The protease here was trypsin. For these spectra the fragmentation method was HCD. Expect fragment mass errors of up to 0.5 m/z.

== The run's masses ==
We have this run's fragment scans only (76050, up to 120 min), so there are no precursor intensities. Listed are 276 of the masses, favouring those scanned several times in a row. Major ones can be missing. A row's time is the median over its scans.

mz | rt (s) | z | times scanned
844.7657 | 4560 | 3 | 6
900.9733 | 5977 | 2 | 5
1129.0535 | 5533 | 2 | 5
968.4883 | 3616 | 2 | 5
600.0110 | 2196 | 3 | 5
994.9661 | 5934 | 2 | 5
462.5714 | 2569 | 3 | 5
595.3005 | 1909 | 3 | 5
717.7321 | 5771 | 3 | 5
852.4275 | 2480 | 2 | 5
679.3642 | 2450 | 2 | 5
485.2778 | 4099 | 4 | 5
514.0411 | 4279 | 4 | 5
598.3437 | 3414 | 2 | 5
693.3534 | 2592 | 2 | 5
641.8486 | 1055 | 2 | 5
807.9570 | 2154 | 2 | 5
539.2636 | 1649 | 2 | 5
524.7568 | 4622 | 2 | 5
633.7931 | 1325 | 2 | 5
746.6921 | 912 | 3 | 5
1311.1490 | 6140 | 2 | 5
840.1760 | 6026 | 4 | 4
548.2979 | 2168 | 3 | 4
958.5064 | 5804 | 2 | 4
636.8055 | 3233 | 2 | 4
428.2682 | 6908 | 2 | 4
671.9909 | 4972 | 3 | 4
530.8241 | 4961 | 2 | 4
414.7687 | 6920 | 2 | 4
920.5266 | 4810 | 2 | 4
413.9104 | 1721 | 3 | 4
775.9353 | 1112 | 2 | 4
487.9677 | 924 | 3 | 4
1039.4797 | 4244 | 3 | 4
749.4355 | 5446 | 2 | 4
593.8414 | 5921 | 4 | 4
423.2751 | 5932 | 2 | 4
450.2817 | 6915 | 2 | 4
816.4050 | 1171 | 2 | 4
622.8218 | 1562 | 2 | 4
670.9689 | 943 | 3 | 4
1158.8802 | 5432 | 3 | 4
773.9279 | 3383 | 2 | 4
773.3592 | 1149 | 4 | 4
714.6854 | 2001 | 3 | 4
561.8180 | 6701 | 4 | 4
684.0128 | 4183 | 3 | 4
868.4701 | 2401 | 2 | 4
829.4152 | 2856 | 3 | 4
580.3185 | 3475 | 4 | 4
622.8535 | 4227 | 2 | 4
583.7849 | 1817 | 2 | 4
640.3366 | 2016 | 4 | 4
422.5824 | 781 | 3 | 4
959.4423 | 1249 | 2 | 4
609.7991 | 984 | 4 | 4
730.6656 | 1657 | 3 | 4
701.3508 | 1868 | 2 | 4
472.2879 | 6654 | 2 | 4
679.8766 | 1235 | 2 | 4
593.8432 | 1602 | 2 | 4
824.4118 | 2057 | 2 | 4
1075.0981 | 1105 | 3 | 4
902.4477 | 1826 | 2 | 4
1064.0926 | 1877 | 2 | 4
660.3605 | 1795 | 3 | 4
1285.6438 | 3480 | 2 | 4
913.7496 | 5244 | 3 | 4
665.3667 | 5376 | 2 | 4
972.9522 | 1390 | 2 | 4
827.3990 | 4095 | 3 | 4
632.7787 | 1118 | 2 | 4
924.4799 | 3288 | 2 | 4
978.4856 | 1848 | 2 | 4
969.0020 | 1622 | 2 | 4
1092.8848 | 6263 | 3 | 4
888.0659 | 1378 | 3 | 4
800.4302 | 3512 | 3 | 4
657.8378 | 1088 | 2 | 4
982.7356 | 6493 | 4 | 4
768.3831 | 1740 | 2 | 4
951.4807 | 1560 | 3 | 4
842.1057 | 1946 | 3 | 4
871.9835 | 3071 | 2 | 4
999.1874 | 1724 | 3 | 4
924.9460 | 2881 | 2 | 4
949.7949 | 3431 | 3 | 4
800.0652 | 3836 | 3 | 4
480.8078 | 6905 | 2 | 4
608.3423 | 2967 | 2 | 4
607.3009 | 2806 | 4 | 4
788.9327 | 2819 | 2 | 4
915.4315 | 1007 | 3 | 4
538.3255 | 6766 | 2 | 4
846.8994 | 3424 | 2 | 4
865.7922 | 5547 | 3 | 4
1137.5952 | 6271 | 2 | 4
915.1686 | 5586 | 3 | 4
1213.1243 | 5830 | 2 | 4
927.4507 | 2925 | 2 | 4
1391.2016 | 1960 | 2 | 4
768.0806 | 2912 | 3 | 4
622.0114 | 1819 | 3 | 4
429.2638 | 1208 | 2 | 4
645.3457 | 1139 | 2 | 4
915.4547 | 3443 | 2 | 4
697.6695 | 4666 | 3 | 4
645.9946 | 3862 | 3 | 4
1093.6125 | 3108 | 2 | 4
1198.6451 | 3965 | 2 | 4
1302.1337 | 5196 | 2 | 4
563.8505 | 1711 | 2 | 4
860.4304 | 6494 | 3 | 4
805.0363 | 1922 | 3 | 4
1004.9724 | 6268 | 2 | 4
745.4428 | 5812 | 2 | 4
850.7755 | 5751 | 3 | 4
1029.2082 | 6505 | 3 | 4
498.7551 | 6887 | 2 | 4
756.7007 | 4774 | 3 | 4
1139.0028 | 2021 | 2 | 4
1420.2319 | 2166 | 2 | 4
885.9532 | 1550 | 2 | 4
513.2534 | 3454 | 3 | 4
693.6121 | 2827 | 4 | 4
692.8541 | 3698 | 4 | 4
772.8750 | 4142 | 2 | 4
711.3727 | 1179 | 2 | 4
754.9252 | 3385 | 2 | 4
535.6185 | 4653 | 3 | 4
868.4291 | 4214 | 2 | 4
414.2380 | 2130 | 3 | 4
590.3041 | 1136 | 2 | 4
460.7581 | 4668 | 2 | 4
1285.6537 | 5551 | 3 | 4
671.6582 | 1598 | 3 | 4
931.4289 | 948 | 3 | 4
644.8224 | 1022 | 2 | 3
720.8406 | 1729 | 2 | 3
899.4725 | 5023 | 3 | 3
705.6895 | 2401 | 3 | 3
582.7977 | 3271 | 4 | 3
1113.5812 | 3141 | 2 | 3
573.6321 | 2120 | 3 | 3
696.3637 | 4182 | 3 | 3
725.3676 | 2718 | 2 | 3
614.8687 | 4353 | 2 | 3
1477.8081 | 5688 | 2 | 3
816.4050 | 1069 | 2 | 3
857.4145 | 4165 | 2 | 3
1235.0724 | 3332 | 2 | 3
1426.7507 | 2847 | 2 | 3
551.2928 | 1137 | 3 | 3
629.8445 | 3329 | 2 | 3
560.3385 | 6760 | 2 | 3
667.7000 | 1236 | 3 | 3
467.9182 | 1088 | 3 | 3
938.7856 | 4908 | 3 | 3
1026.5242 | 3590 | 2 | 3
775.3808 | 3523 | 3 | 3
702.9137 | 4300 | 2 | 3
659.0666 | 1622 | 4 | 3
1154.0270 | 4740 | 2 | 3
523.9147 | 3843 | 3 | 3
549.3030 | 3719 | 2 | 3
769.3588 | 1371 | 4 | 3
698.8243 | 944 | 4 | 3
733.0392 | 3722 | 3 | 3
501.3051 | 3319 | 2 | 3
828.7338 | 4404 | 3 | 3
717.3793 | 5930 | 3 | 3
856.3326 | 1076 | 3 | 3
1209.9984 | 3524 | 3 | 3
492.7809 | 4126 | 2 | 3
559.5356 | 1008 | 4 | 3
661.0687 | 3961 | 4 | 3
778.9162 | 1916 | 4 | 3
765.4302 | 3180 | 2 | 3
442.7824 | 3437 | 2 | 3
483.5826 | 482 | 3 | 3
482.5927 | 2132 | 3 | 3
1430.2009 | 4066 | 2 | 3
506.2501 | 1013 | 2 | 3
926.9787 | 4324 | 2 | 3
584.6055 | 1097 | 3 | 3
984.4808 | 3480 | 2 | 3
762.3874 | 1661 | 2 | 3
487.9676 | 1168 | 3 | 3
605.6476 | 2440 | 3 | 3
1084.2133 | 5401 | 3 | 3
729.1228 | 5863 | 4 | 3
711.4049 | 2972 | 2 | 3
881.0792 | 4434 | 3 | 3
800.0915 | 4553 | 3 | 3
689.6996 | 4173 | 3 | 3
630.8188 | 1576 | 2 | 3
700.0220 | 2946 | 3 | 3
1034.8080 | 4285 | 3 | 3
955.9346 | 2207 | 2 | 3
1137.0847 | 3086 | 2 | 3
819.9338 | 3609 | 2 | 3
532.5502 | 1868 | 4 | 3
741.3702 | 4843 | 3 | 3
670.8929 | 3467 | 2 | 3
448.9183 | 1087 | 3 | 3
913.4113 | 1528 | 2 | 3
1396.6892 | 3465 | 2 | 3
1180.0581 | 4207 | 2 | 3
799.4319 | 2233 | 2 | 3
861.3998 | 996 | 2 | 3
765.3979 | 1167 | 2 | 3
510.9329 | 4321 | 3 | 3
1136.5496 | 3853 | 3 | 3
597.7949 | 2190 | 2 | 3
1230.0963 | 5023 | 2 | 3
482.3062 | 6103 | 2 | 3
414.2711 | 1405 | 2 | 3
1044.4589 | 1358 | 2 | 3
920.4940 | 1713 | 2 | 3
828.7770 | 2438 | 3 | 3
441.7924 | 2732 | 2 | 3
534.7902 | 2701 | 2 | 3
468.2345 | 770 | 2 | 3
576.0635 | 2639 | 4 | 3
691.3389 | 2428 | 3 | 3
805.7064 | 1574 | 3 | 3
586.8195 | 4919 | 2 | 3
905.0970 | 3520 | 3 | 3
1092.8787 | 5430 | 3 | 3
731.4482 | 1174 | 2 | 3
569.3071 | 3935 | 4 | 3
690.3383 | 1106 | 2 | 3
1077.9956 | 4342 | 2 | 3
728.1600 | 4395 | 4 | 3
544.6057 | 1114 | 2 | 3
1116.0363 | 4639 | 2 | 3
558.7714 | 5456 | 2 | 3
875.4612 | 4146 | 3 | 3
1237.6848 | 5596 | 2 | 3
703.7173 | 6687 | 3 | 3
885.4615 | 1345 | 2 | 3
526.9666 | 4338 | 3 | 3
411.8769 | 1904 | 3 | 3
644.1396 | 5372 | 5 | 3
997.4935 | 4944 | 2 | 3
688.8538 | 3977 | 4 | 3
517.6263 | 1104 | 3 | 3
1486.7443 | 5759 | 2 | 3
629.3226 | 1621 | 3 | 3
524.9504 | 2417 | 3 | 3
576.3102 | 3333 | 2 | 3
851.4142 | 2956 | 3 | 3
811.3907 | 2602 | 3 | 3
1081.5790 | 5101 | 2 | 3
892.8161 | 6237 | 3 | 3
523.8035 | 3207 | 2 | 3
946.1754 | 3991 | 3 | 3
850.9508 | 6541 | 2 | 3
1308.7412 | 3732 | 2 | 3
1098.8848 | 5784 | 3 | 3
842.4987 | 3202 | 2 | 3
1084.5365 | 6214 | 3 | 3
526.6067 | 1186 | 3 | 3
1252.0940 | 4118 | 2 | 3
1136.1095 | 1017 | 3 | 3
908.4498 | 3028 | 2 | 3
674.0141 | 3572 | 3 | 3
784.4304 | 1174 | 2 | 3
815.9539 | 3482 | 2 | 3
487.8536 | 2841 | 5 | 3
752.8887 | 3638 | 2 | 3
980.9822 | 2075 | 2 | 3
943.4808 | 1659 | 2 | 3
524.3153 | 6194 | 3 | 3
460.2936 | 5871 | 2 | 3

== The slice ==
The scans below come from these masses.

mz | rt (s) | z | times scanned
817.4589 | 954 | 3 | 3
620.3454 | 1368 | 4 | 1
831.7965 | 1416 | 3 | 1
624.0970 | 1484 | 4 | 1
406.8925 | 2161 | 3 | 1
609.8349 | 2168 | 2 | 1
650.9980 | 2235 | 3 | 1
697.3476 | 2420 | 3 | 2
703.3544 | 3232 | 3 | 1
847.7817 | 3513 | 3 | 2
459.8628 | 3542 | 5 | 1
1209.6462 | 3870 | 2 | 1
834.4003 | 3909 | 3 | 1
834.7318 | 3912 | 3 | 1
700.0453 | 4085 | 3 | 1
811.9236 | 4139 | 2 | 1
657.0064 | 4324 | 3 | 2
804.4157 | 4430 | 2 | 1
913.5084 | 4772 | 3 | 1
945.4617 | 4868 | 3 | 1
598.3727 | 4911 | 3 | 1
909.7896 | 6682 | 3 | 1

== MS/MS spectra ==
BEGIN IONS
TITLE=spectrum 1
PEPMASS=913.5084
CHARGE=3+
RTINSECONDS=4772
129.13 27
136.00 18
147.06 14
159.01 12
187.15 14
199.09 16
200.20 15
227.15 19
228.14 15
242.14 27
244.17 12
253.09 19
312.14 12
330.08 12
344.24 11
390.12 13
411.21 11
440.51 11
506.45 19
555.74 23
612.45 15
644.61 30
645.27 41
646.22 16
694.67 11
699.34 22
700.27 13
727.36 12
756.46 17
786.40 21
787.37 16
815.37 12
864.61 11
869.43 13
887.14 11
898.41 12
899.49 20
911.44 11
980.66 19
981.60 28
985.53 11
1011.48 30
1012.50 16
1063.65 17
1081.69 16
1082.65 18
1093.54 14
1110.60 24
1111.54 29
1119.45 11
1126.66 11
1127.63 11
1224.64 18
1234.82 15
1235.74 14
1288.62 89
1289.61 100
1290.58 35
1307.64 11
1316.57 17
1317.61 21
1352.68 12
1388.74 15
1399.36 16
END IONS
Explained peaks: nothing assigned
Putative peptide: unassigned

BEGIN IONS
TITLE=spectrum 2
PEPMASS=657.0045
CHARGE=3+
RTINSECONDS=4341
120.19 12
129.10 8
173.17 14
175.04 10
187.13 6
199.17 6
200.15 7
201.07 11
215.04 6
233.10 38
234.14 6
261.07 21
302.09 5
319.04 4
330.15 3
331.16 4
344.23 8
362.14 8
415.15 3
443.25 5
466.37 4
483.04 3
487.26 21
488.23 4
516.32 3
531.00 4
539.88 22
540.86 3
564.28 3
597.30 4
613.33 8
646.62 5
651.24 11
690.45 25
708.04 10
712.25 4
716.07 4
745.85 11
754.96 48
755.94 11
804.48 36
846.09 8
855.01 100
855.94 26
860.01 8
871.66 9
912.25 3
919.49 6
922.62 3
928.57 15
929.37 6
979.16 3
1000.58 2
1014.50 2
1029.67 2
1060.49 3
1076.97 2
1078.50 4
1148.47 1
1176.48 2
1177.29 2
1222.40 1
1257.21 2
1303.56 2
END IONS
Explained peaks: {"y15++": 855.01, "y13++": 754.96, "a2": 233.10, "y14++": 804.48, "y12++": 690.45, "y9++": 539.88, "b2": 261.07, "y4": 487.26, "y16++": 928.57, "imm F": 120.19, "y13-H2O++": 745.85, "parent-H2O+++": 651.24, "y1": 175.04, "b3-H2O": 344.23, "b3": 362.14, "y16-H2O++": 919.49, "b4-H2O": 443.25, "y10++": 597.30, "y4 iso1": 488.23, "y9": 1078.50, "y2": 331.16, "y8++": 483.04, "y9-H2O": 1060.49, "y10-NH3": 1176.48, "y10-NH3 iso1": 1177.29}
Putative peptide: LFTVESVDLEFSN[+0.9840]GVRR
How sure: 0.95

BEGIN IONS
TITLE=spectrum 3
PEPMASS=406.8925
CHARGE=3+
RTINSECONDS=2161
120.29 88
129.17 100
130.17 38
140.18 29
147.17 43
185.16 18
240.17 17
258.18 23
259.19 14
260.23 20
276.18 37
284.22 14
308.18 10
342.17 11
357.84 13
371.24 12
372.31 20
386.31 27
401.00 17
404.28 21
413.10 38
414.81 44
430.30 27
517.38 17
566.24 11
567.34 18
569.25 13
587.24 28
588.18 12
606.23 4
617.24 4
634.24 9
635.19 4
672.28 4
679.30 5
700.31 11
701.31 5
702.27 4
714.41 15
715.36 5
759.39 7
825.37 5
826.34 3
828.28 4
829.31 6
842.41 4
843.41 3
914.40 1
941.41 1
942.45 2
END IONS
Explained peaks: {"y1-H2O": 129.17, "imm F": 120.29, "b7-H2O++": 414.81, "y1": 147.17, "b6-H2O++": 386.31, "y4": 430.30, "y2": 260.23, "y5": 567.34, "parent-H2O+++": 401.00, "y6": 714.41, "y5++": 284.22, "y6++": 357.84, "b7-NH3": 829.31, "y7-NH3": 825.37, "y6 iso1": 715.36, "y7": 842.41, "y7 iso1": 843.41, "y7-NH3 iso1": 826.34, "b8-NH3": 942.45, "b8-H2O": 941.41}
Putative peptide: QTFQFHGILK
How sure: 0.98

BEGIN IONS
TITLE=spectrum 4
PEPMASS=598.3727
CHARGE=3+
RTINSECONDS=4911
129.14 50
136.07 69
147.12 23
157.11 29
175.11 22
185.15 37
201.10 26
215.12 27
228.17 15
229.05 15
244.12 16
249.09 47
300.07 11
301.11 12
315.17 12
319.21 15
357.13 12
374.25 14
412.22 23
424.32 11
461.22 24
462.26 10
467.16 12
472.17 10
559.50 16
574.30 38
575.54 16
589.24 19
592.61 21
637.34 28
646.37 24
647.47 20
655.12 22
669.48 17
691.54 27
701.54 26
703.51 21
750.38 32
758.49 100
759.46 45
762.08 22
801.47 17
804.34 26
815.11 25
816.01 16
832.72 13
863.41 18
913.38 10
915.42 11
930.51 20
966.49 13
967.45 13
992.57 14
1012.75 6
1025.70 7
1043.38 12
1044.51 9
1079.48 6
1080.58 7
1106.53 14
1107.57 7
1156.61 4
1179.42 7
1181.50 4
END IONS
Explained peaks: {"y1-H2O": 129.14, "y5": 574.30, "b7": 750.38, "b6": 637.34, "y12++": 691.54, "y14++": 804.34, "b13-H2O++": 701.54, "b15-H2O++": 815.11, "y4": 461.22, "y1": 147.12, "b4": 412.22, "parent-H2O+++": 592.61, "y8": 930.51, "b8": 863.41, "y7": 801.47, "b6++": 319.21, "b10": 1106.53, "b9": 992.57, "y3": 374.25, "y3-NH3": 357.13, "y4 iso1": 462.26, "y9-H2O": 1025.70, "b10 iso1": 1107.57, "y10": 1156.61}
Putative peptide: KGLLPQILENLLSARK
How sure: 0.99

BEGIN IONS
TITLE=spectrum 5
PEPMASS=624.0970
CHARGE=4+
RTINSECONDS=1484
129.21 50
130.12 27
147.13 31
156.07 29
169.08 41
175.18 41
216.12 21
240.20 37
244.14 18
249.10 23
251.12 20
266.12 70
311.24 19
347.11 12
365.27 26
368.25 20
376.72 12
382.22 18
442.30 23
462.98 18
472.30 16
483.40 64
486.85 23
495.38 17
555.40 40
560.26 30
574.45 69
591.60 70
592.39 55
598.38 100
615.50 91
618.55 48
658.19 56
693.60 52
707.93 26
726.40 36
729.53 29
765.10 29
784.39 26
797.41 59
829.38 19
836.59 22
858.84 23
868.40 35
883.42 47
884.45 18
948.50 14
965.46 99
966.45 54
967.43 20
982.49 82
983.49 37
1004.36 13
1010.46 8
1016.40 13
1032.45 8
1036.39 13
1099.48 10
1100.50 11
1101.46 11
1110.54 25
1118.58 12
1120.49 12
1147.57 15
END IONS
Explained peaks: {"y6": 598.38, "y10": 965.46, "b11++": 574.45, "y10++ or y5-H2O": 483.40, "y8": 797.41, "b13++": 658.19, "y10 iso1": 966.45, "b6": 618.55, "y1": 175.18, "y7": 726.40, "y9": 868.40, "b15++": 729.53, "b16++": 765.10, "b2": 251.12, "b9++": 495.38, "b11": 1147.57, "b20++ or y10-NH3": 948.50, "y11": 1036.39, "b22++": 1032.45}
Putative peptide: HLAKAPAK[+43.0058]ESAPAAAAPAAQPALAAR
How sure: 0.70
Not ruled out: HLAK[+43.0058]APAKESAPAAAAPAAQPALAAR [0.10]
Positional isomers that this scan does not fully resolve.

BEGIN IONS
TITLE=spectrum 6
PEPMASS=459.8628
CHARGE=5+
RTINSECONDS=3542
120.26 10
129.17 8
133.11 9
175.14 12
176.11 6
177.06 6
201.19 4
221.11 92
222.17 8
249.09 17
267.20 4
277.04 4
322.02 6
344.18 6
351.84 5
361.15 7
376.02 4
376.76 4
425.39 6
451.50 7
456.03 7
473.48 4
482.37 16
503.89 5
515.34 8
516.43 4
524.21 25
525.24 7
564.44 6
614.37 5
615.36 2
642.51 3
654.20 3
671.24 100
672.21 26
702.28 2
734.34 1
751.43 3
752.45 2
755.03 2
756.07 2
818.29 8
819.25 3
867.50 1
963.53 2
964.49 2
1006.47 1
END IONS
Explained peaks: {"y8++": 482.37, "y1": 175.14, "imm F": 120.26, "y4": 515.34, "b4": 425.39, "y5": 614.37, "y6": 751.43, "y5 iso1": 615.36, "y8": 963.53, "y6 iso1": 752.45}
Putative peptide: VPEVKYIFELNPDHVLVKR
How sure: 0.90

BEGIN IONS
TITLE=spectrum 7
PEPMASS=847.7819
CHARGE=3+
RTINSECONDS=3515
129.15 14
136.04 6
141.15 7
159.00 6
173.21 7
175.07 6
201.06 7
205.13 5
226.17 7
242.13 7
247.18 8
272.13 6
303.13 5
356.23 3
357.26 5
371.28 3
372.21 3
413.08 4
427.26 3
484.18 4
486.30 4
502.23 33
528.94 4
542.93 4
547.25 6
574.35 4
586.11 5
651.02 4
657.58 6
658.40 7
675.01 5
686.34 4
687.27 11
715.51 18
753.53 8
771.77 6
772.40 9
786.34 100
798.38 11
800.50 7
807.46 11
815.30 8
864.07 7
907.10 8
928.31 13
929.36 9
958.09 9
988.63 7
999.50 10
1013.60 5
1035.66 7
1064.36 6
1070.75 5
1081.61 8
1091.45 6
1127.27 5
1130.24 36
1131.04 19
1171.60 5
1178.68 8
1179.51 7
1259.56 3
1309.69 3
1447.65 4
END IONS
Explained peaks: {"y15++": 786.34, "y5": 502.23, "b12++": 715.51, "a1 or y1-H2O": 129.15, "y9 or b16++": 928.31, "y7": 687.27, "b14-H2O++ or y8-NH3": 798.38, "b14++ or b7-NH3": 807.46, "y10": 999.50, "b13++": 772.40, "y8": 815.30, "y18++": 988.63, "b15++": 864.07, "b10": 1171.60, "b9++": 542.93, "b11++": 651.02, "b8++": 486.30, "y5-H2O": 484.18}
Putative peptide: RKLPAEEFLSEELALQGQPGNSK
How sure: 0.99

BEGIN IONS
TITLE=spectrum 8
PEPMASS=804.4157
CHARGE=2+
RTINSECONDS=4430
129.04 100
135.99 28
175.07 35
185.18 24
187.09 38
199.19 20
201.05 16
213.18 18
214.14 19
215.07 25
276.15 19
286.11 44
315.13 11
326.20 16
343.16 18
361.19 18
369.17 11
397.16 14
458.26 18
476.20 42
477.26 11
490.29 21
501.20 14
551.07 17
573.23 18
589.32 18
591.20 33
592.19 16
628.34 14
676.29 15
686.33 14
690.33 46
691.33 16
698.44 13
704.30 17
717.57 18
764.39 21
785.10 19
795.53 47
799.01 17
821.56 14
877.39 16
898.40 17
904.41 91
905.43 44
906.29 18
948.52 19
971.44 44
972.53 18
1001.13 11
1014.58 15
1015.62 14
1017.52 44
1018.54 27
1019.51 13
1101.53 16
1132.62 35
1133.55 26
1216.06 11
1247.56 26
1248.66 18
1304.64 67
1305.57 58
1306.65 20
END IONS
Explained peaks: {"y8": 904.41, "y12": 1304.64, "y12 iso1": 1305.57, "parent-H2O++": 795.53, "y6": 690.33, "b2-H2O": 286.11, "y8 iso1": 905.43, "y9": 1017.52, "b4": 476.20, "y10": 1132.62, "y1": 175.07, "b5": 591.20, "y9 iso1": 1018.54, "y10 iso1": 1133.55, "y11": 1247.56, "y4": 490.29, "y2 or a2": 276.15, "y11 iso1": 1248.66, "b3-H2O": 343.16, "b5-H2O": 573.23, "b3": 361.19, "b4-H2O": 458.26, "y5": 589.32, "b6": 704.30, "b5 iso1": 592.19, "y6 iso1": 691.33, "b10-NH3": 1101.53, "a6": 676.29, "b6-H2O": 686.33, "b4 iso1": 477.26}
Putative peptide: [+27.9949]-FKGDDIVDTVTLTR
How sure: 0.90

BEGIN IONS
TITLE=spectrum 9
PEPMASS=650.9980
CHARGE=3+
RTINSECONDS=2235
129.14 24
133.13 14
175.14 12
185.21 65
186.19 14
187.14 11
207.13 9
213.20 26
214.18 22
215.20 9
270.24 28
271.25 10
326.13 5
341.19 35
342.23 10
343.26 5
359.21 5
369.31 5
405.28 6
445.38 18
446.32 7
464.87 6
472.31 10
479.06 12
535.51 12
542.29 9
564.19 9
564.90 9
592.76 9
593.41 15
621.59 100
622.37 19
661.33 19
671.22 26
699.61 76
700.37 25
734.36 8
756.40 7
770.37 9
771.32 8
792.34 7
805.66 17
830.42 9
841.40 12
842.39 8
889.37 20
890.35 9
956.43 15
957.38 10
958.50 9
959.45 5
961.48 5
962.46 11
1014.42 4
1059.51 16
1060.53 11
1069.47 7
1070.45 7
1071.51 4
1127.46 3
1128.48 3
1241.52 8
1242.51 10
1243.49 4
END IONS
Explained peaks: {"b11++": 621.59, "b13++": 699.61, "y2-H2O": 270.24, "b12++": 671.22, "y3++": 213.20, "y16++ or b16++": 889.37, "y1": 175.14, "y15++": 841.40, "b11": 1242.51, "y13++": 734.36, "b11 iso1": 1243.49}
Putative peptide: [+42.0106]-MPRGSRWGSQGVGQHLR
How sure: 0.90

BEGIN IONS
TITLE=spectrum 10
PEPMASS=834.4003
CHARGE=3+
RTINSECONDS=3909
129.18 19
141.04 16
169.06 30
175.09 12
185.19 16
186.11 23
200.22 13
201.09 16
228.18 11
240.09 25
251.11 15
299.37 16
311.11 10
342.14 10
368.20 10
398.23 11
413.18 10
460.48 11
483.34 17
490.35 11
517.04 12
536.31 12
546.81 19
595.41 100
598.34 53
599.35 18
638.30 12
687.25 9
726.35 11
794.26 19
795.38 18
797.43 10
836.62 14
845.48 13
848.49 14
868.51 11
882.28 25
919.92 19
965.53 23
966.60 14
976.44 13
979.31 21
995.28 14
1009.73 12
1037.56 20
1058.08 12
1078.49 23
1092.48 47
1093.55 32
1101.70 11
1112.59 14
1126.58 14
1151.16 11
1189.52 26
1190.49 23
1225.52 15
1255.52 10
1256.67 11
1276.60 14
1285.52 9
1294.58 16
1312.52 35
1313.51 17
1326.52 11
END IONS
Explained peaks: {"y11++": 595.41, "y10": 1092.48, "b11": 1312.52, "y10 iso1": 1093.55, "y11": 1189.52, "y8 or b16++": 882.28, "b9": 1078.49, "y11 iso1": 1190.49, "b8": 979.31, "y10++": 546.81, "b11 iso1": 1313.51, "b11-H2O": 1294.58, "b10": 1225.52, "y9": 995.28, "y12": 1276.60, "y1": 175.09, "y4": 536.31, "y7++": 398.23, "b8++": 490.35}
Putative peptide: VDYDRAQMVFSPPLSGSDTYPR
How sure: 0.99

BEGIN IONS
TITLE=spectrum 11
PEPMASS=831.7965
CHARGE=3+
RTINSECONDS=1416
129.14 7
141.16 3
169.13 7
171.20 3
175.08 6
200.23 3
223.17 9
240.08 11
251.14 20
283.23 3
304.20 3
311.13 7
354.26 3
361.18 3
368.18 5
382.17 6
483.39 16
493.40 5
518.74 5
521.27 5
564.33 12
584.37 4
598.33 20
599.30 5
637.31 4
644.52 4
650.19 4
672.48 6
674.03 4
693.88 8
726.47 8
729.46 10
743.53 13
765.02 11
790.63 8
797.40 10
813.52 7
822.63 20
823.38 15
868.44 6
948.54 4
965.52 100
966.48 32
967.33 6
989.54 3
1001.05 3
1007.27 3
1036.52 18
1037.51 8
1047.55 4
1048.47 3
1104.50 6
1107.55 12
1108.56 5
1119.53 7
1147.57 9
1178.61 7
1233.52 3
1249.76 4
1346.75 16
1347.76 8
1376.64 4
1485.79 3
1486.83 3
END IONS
Explained peaks: {"y10": 965.52, "y10 iso1": 966.48, "b2": 251.14, "y6": 598.33, "y11": 1036.52, "y10++": 483.39, "y15": 1346.75, "y12": 1107.55, "b5": 564.33, "b16++": 765.02, "y8": 797.40, "b15++": 729.46, "a2": 223.17, "b11": 1147.57, "y15 iso1": 1347.76, "y7": 726.47, "b14++": 693.88, "y11 iso1": 1037.51, "b17++": 813.52, "y9": 868.44, "y1": 175.08, "y12 iso1": 1108.56, "b4": 493.40, "y6 iso1": 599.30, "y11++": 518.74, "y14": 1249.76, "y15++": 674.03, "b9": 989.54, "b3-H2O": 304.20, "y22++": 1001.05, "y17-H2O": 1486.83}
Putative peptide: HLAK[+43.0058]APAKESAPAAAAPAAQPALAAR
How sure: 0.80
Not ruled out: HLAKAPAK[+43.0058]ESAPAAAAPAAQPALAAR [0.10]
Positional isomers that this scan does not fully resolve.

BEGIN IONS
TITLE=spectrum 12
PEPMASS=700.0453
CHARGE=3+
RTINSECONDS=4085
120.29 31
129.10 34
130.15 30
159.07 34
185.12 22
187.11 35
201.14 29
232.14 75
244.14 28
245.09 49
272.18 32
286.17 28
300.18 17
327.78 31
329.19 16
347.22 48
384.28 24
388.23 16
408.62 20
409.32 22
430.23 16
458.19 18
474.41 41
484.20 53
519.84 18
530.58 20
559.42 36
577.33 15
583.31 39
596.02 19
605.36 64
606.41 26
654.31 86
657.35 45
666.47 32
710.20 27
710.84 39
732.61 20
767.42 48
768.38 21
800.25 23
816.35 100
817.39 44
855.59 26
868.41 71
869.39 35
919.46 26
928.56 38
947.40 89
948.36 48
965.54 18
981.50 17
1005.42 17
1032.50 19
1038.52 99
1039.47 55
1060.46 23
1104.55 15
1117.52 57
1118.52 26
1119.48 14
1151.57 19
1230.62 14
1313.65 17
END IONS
Explained peaks: {"b7": 816.35, "y10": 1038.52, "b8": 947.40, "y6": 654.31, "y2": 232.14, "y8": 868.41, "b5": 605.36, "b10": 1117.52, "y10 iso1": 1039.47, "y4": 484.20, "y7": 767.42, "b8 iso1": 948.36, "y3": 347.22, "b12-H2O++": 657.35, "b7 iso1": 817.39, "b8++": 474.41, "y5": 583.31, "b10++": 559.42, "y8 iso1": 869.39, "a1": 129.10, "b12++": 666.47, "y6++ or y9+++": 327.78, "b2": 244.14, "b10 iso1": 1118.52, "b5 iso1": 606.41, "y7++": 384.28, "b9": 1060.46, "y7 iso1": 768.38, "b7++": 408.62, "b9++": 530.58, "y11": 1151.57, "b4": 458.19, "y10++": 519.84, "y9": 981.50, "b12-H2O": 1313.65, "y3-H2O": 329.19, "a4": 430.23, "a5": 577.33, "b11": 1230.62}
Putative peptide: RSTIFPNMIGLTIAVHN[+0.9840]GR
How sure: 0.90

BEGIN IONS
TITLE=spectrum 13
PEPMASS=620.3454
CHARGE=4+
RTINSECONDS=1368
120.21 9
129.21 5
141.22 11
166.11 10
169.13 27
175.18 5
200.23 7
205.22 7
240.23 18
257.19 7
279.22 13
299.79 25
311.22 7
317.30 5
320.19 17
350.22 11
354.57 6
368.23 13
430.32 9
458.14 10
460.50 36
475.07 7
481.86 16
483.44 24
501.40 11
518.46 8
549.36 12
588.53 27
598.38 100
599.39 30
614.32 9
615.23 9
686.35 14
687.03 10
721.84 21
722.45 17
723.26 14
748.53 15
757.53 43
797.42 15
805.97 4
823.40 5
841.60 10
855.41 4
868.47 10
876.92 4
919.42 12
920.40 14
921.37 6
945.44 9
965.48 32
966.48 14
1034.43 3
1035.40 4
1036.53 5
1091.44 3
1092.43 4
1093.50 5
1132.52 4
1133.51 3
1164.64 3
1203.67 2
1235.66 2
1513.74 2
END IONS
Explained peaks: {"y6": 598.38, "b16++": 757.53, "y10": 965.48, "y6 iso1": 599.39, "y6++": 299.79, "y10++ or y5-H2O": 483.44, "b15++ or b23+++": 721.84, "b15+++": 481.86, "b16-H2O++": 748.53, "y8": 797.42, "b14++": 686.35, "y10 iso1": 966.48, "b2": 279.22, "b5": 549.36, "y5": 501.40, "b3": 350.22, "b14+++": 458.14, "b18++": 841.60, "b1": 166.11, "y9": 868.47, "y4": 430.32, "y3": 317.30, "y1": 175.18, "y11": 1036.53, "b11": 1132.52, "b17++": 805.97, "b19++": 876.92, "b11 iso1": 1133.51, "b16": 1513.74}
Putative peptide: [+27.9949]-HLAKAPAKESAPAAAAPAAQPALAAR
How sure: 0.85

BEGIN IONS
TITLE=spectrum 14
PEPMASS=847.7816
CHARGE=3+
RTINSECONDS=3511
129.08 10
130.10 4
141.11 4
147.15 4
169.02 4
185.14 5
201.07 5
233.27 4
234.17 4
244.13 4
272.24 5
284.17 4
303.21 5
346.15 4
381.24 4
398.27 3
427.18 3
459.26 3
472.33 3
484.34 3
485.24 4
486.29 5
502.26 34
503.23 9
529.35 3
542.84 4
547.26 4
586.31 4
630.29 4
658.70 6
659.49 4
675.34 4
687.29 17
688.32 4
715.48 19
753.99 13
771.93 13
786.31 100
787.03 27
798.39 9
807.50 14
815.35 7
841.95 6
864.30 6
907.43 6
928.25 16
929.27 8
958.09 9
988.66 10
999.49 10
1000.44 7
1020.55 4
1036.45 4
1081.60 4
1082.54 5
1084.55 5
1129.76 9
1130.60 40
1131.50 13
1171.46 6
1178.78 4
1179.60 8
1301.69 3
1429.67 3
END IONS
Same precursor as scan 7 and at about the same time. Shared peaks include scan 7's b12++, b13++, y5, y7, y8, y10, y15++ and y18++.
Explained peaks: {"y15++": 786.31, "y5": 502.26, "b12++": 715.48, "y7": 687.29, "b16++": 928.25, "b14++": 807.50, "b13++": 771.93, "a1 or y1-H2O": 129.08, "y18++": 988.66, "y10": 999.49, "y5 iso1": 503.23, "b14-H2O++ or y8-NH3": 798.39, "y8": 815.35, "y10 iso1": 1000.44, "b10": 1171.46, "b9": 1084.55, "b8++": 486.29, "y7 iso1": 688.32, "b18++": 1020.55, "y5-NH3": 485.24, "y1": 147.15, "b3-NH3": 381.24, "b9++": 542.84, "y6": 630.29, "b10++": 586.31, "b3": 398.27, "b12": 1429.67}
Putative peptide: RKLPAEEFLSEELALQGQPGNSK
How sure: 0.99

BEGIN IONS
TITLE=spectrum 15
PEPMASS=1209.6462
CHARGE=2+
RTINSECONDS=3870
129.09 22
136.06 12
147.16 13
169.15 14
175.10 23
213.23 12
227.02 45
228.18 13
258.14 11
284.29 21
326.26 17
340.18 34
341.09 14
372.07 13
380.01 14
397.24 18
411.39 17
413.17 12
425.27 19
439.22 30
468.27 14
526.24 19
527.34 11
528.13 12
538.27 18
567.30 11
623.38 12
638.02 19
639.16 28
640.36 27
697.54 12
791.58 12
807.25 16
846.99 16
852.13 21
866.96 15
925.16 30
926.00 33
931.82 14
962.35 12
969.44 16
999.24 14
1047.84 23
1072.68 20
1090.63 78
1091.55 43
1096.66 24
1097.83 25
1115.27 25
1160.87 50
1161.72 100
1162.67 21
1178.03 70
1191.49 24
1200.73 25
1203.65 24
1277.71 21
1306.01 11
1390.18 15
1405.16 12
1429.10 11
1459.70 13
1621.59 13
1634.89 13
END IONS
Explained peaks: {"y10": 1090.63, "b2": 227.02, "y10 iso1": 1091.55, "b3": 340.18, "b4": 439.22, "b6 or y12++": 639.16, "parent-H2O++": 1200.73, "y21++": 1096.66, "y1-H2O": 129.09, "y2": 284.29, "y3": 397.24, "b5": 538.27, "a4": 411.39, "y16++": 846.99, "y4": 468.27, "y1": 147.16, "y5": 567.30}
Putative peptide: LLIVVTSTQ[+0.9840]GEGEPPEEAVALHK
How sure: 0.35
Not ruled out: LLIVVTSTQGEGEPPEEAVALHK selected as M+1 [0.20]
The extra dalton could be deamidation or an isotope peak.

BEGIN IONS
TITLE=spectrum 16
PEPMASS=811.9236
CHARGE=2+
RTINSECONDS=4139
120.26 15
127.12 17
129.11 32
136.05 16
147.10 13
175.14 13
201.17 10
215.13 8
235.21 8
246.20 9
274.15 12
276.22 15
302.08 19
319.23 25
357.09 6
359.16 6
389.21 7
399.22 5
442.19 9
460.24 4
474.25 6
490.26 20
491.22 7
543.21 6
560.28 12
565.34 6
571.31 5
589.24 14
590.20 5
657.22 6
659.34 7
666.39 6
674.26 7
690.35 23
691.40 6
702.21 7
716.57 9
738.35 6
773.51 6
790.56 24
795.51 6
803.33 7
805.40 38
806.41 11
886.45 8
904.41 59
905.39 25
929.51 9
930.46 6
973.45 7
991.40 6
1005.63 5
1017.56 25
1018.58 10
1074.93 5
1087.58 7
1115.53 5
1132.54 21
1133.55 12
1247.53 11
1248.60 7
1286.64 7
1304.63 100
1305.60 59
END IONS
Compared with scan 8, the neutral mass is about 15.02 Da heavier. The peaks in common include scan 8's y1, y4, y6, y8, y9, y10, y11 and y12. Moved by the same mass: scan 8's b4 to 491.22.
Explained peaks: {"y12": 1304.63, "y8": 904.41, "y12 iso1": 1305.60, "y7": 805.40, "y9": 1017.56, "y8 iso1": 905.39, "b2": 319.23, "y6": 690.35, "y10": 1132.54, "y4": 490.26, "b2-NH3": 302.08, "y2": 276.22, "y5 or b5-NH3": 589.24, "y1": 175.14, "b10": 1133.55, "y7 iso1": 806.41, "y11": 1247.53, "y9 iso1": 1018.58, "y8-H2O": 886.45, "b4": 491.22, "b12++": 674.26, "b6-NH3": 702.21, "y11 iso1": 1248.60, "y12-H2O": 1286.64, "y3": 389.21, "b3-NH3": 359.16, "b4-NH3": 474.25, "y13++": 738.35, "y5-H2O": 571.31}
Putative peptide: FK[+43.0058]GDDIVDTVTLTR
How sure: 0.85
Not ruled out: [+43.0058]-FKGDDIVDTVTLTR [0.05]
Positional isomers that this scan does not fully resolve.

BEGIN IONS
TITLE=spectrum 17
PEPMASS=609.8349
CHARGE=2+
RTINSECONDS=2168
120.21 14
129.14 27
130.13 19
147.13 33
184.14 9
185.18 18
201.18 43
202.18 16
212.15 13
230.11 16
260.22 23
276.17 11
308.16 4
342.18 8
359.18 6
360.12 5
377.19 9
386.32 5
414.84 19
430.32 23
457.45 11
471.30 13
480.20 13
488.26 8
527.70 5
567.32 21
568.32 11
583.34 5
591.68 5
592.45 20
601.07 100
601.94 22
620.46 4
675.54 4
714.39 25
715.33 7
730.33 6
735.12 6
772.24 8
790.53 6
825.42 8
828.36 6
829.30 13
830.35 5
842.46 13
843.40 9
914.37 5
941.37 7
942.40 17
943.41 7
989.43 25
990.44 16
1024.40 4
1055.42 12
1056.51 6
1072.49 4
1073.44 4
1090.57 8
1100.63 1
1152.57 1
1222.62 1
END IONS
Same neutral mass as scan 3, in a different charge state and at about the same time. Recurring here: scan 3's y1, y2, y4, y5, y6 and y7.
Explained peaks: {"parent-H2O++": 601.07, "y1": 147.13, "y1-H2O": 129.14, "y8": 989.43, "y6": 714.39, "y2": 260.22, "y4": 430.32, "y5": 567.32, "b8-NH3": 942.40, "b2": 230.11, "y8 iso1": 990.44, "imm F": 120.21, "y7": 842.46, "b8++": 480.20, "b7-NH3": 829.30, "b2-H2O": 212.15, "b9-NH3": 1055.42, "y7 iso1": 843.40, "b3": 377.19, "b4-NH3": 488.26, "y7-NH3": 825.42, "b6-NH3": 772.24, "y9": 1090.57, "b8-NH3 iso1": 943.41, "b8-H2O": 941.37, "y6 iso1": 715.33, "b3-H2O": 359.18, "b9-NH3 iso1": 1056.51, "b7-H2O": 828.36, "b7-NH3 iso1": 830.35}
Putative peptide: QTFQFHGILK
How sure: 0.99

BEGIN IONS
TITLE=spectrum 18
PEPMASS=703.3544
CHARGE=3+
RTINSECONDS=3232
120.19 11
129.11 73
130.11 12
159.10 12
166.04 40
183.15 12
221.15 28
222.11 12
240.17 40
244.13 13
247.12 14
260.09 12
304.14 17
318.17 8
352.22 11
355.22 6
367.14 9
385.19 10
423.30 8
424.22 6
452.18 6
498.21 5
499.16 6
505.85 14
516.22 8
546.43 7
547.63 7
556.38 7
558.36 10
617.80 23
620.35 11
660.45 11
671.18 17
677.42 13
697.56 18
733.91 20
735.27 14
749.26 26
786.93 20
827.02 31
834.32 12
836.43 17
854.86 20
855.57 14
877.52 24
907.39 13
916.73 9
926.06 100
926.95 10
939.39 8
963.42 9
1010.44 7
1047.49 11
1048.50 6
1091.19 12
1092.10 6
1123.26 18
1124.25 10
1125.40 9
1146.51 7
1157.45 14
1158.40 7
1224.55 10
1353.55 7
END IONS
Explained peaks: nothing assigned
Putative peptide: no confident match

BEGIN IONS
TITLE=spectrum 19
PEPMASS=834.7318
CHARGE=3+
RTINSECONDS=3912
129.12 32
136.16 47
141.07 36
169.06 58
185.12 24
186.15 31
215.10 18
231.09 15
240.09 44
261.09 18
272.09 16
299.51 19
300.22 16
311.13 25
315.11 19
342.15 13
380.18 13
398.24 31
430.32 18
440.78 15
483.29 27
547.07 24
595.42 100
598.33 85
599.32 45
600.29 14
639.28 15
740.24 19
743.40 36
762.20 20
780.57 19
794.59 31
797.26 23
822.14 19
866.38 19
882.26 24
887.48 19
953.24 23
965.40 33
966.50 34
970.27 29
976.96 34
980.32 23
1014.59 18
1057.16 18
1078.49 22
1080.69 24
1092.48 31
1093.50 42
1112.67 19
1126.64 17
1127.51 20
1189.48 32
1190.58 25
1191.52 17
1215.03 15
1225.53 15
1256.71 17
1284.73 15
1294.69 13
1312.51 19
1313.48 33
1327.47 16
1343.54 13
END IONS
Explained peaks: {"y11++": 595.42, "imm Y": 136.16, "y11": 1189.48, "y7++": 398.24, "y10": 1092.48, "y11 iso1": 1190.58, "y8 or b16++": 882.26, "b9": 1078.49, "y14++": 762.20, "b11": 1312.51, "b2": 215.10, "y2": 272.09, "y12++": 639.28, "b10": 1225.53}
Putative peptide: VDYDRAQMVFSPPLSGSDTYPR selected as M+1
How sure: 0.80

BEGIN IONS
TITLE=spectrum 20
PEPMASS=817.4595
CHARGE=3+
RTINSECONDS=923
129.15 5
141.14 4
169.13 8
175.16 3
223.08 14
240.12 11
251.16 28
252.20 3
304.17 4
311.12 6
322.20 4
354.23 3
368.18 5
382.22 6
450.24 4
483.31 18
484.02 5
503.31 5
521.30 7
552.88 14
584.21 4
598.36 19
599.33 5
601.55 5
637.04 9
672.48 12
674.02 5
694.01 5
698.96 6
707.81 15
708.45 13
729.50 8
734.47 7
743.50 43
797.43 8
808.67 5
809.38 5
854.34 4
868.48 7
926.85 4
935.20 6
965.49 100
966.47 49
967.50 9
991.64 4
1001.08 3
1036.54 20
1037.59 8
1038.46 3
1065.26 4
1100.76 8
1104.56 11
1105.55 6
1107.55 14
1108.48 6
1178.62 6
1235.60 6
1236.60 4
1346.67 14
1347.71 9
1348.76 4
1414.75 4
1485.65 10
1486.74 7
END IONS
Against scan 13, this peptide measures about 28.00 Da lighter. The peaks in common include scan 13's y1, y6, y8, y9, y10 and y11. Moved by the same mass, divided by the ion's charge: that scan's b3 to 322.20, b5 to 521.30, b11 to 1104.56, b14++ to 672.48, b16 to 1485.65.
Explained peaks: {"y10": 965.49, "y10 iso1": 966.47, "b16++": 743.50, "b2 or y5++": 251.16, "y11": 1036.54, "y6": 598.36, "y10++ or y5-H2O": 483.31, "b15++": 707.81, "y12": 1107.55, "a2": 223.08, "b11++": 552.88, "y15": 1346.67, "b14++": 672.48, "b11": 1104.56, "b16": 1485.65, "y15 iso1": 1347.71, "b13++": 637.04, "y11 iso1": 1037.59, "y8": 797.43, "y24++": 1100.76, "y9": 868.48, "b5": 521.30, "y13": 1178.62, "y12 iso1": 1108.48, "b11 iso1": 1105.55, "b15-H2O++": 698.96, "b5-H2O": 503.31, "y15++": 674.02, "y6 iso1": 599.33, "b4": 450.24, "b3-H2O": 304.17, "b15": 1414.75, "b3": 322.20, "y23++": 1065.26, "y1": 175.16, "y22++": 1001.08}
Putative peptide: HLAKAPAKESAPAAAAPAAQPALAAR
How sure: 0.99

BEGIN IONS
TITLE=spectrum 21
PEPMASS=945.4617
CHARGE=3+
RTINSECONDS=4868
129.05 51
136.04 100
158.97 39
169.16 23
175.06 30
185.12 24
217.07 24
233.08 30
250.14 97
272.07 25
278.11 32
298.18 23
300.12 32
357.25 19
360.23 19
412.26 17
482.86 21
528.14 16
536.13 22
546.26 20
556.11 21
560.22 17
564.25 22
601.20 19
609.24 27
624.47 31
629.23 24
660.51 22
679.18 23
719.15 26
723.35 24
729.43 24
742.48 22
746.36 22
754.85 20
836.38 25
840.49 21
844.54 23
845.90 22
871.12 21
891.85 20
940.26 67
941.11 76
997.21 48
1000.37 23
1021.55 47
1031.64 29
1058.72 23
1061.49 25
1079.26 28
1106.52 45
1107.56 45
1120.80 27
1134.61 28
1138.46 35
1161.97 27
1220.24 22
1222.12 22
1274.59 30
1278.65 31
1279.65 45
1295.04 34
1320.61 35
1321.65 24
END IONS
Explained peaks: {"imm Y": 136.04, "a2": 250.14, "y16++": 940.26, "y1-H2O": 129.05, "y17++": 997.21, "y9": 1021.55, "imm W": 158.97, "y11": 1320.61, "b2": 278.11, "y22++": 1278.65, "y10": 1134.61, "y5": 609.24, "y7": 836.38, "y6": 723.35, "y11 iso1": 1321.65, "y12++": 742.48, "y8++": 482.86, "y15++": 891.85, "b3-H2O": 357.25, "b5-NH3": 560.22}
Putative peptide: NYPDSTYLPNANYWLGQLNYNKGK selected as M+1
How sure: 0.98

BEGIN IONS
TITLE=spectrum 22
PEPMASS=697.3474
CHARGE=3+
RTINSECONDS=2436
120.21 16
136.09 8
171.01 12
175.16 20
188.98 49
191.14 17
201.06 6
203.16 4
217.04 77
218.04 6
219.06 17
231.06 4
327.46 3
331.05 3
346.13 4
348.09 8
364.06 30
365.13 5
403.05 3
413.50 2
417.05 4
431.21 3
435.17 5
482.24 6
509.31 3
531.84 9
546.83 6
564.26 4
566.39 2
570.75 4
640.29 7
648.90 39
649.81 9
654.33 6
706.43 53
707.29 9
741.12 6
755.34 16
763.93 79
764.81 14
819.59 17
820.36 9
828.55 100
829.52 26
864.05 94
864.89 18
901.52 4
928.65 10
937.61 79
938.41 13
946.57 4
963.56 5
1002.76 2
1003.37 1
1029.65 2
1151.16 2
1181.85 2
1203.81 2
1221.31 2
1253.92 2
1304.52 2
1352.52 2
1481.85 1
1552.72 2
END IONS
Explained peaks: {"y14++": 828.55, "y15++": 864.05, "y16++": 937.61, "y13++": 763.93, "b2": 217.04, "y12++": 706.43, "a2": 188.98, "y11++": 648.90, "b3": 364.06, "y1": 175.16, "y14-H2O++": 819.59, "imm F": 120.21, "y6": 755.34, "y16-H2O++": 928.65, "y9++": 531.84, "imm Y": 136.09, "y8++": 482.24, "y5": 654.33, "y8": 963.56, "b4": 435.17, "b3 iso1": 365.13, "b3-H2O": 346.13, "b4-H2O": 417.05, "y8-NH3": 946.57, "y2": 331.05}
Putative peptide: SEFAEN[+0.9840]DAYVHATPLIRR
How sure: 0.99

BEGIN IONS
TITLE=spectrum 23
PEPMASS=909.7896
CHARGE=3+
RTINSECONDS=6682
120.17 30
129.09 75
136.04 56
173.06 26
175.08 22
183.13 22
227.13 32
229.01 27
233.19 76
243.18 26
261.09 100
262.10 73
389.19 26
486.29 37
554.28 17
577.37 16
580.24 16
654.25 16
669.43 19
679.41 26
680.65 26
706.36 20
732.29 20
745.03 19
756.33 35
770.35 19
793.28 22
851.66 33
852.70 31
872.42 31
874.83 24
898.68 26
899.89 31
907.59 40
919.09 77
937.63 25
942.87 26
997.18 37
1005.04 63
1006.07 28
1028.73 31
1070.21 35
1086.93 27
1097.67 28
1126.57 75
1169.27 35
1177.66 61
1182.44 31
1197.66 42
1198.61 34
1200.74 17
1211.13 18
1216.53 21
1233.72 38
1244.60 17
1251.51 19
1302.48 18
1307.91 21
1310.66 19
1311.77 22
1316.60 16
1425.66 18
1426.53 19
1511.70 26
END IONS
Explained peaks: {"b2": 261.09, "a2": 233.19, "y19++": 1126.57, "y17++": 1005.04, "imm Y": 136.04, "y10": 1197.66, "y21++": 1233.72, "y8": 997.18, "b13-H2O++": 756.33, "y10 iso1": 1198.61, "y14++": 851.66, "imm F": 120.17, "b13-H2O": 1511.70, "b2-H2O": 243.18, "y1": 175.08, "y6": 706.36, "y13++": 770.35, "y12 iso1": 1426.53, "y11": 1310.66, "y12": 1425.66, "y5": 577.37}
Putative peptide: LFLTNESGYYLDISLYKEVTDSR selected as M+1
How sure: 0.85
Not ruled out: LFLTN[+0.9840]ESGYYLDISLYKEVTDSR [0.05]
The extra dalton could be deamidation or an isotope peak.

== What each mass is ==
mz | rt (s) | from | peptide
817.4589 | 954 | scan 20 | HLAKAPAKESAPAAAAPAAQPALAAR
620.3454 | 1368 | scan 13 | [+27.9949]-HLAKAPAKESAPAAAAPAAQPALAAR
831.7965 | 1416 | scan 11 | HLAK[+43.0058]APAKESAPAAAAPAAQPALAAR (site uncertain)
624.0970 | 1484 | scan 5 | HLAKAPAK[+43.0058]ESAPAAAAPAAQPALAAR (uncertain)
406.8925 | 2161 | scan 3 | QTFQFHGILK
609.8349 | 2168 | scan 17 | QTFQFHGILK
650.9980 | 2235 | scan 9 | [+42.0106]-MPRGSRWGSQGVGQHLR
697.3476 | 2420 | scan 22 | SEFAEN[+0.9840]DAYVHATPLIRR
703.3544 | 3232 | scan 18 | unlabelled
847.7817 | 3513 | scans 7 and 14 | RKLPAEEFLSEELALQGQPGNSK
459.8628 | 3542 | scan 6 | VPEVKYIFELNPDHVLVKR
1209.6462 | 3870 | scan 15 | LLIVVTSTQ[+0.9840]GEGEPPEEAVALHK (only a guess)
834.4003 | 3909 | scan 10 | VDYDRAQMVFSPPLSGSDTYPR
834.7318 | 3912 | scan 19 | VDYDRAQMVFSPPLSGSDTYPR selected as M+1 (uncertain)
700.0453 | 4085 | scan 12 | RSTIFPNMIGLTIAVHN[+0.9840]GR
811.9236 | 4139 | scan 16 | FK[+43.0058]GDDIVDTVTLTR (site uncertain)
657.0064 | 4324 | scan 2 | LFTVESVDLEFSN[+0.9840]GVRR
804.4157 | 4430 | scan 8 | [+27.9949]-FKGDDIVDTVTLTR
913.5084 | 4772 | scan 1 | unlabelled
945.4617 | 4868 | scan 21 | NYPDSTYLPNANYWLGQLNYNKGK selected as M+1
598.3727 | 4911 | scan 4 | KGLLPQILENLLSARK
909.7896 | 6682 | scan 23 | LFLTNESGYYLDISLYKEVTDSR selected as M+1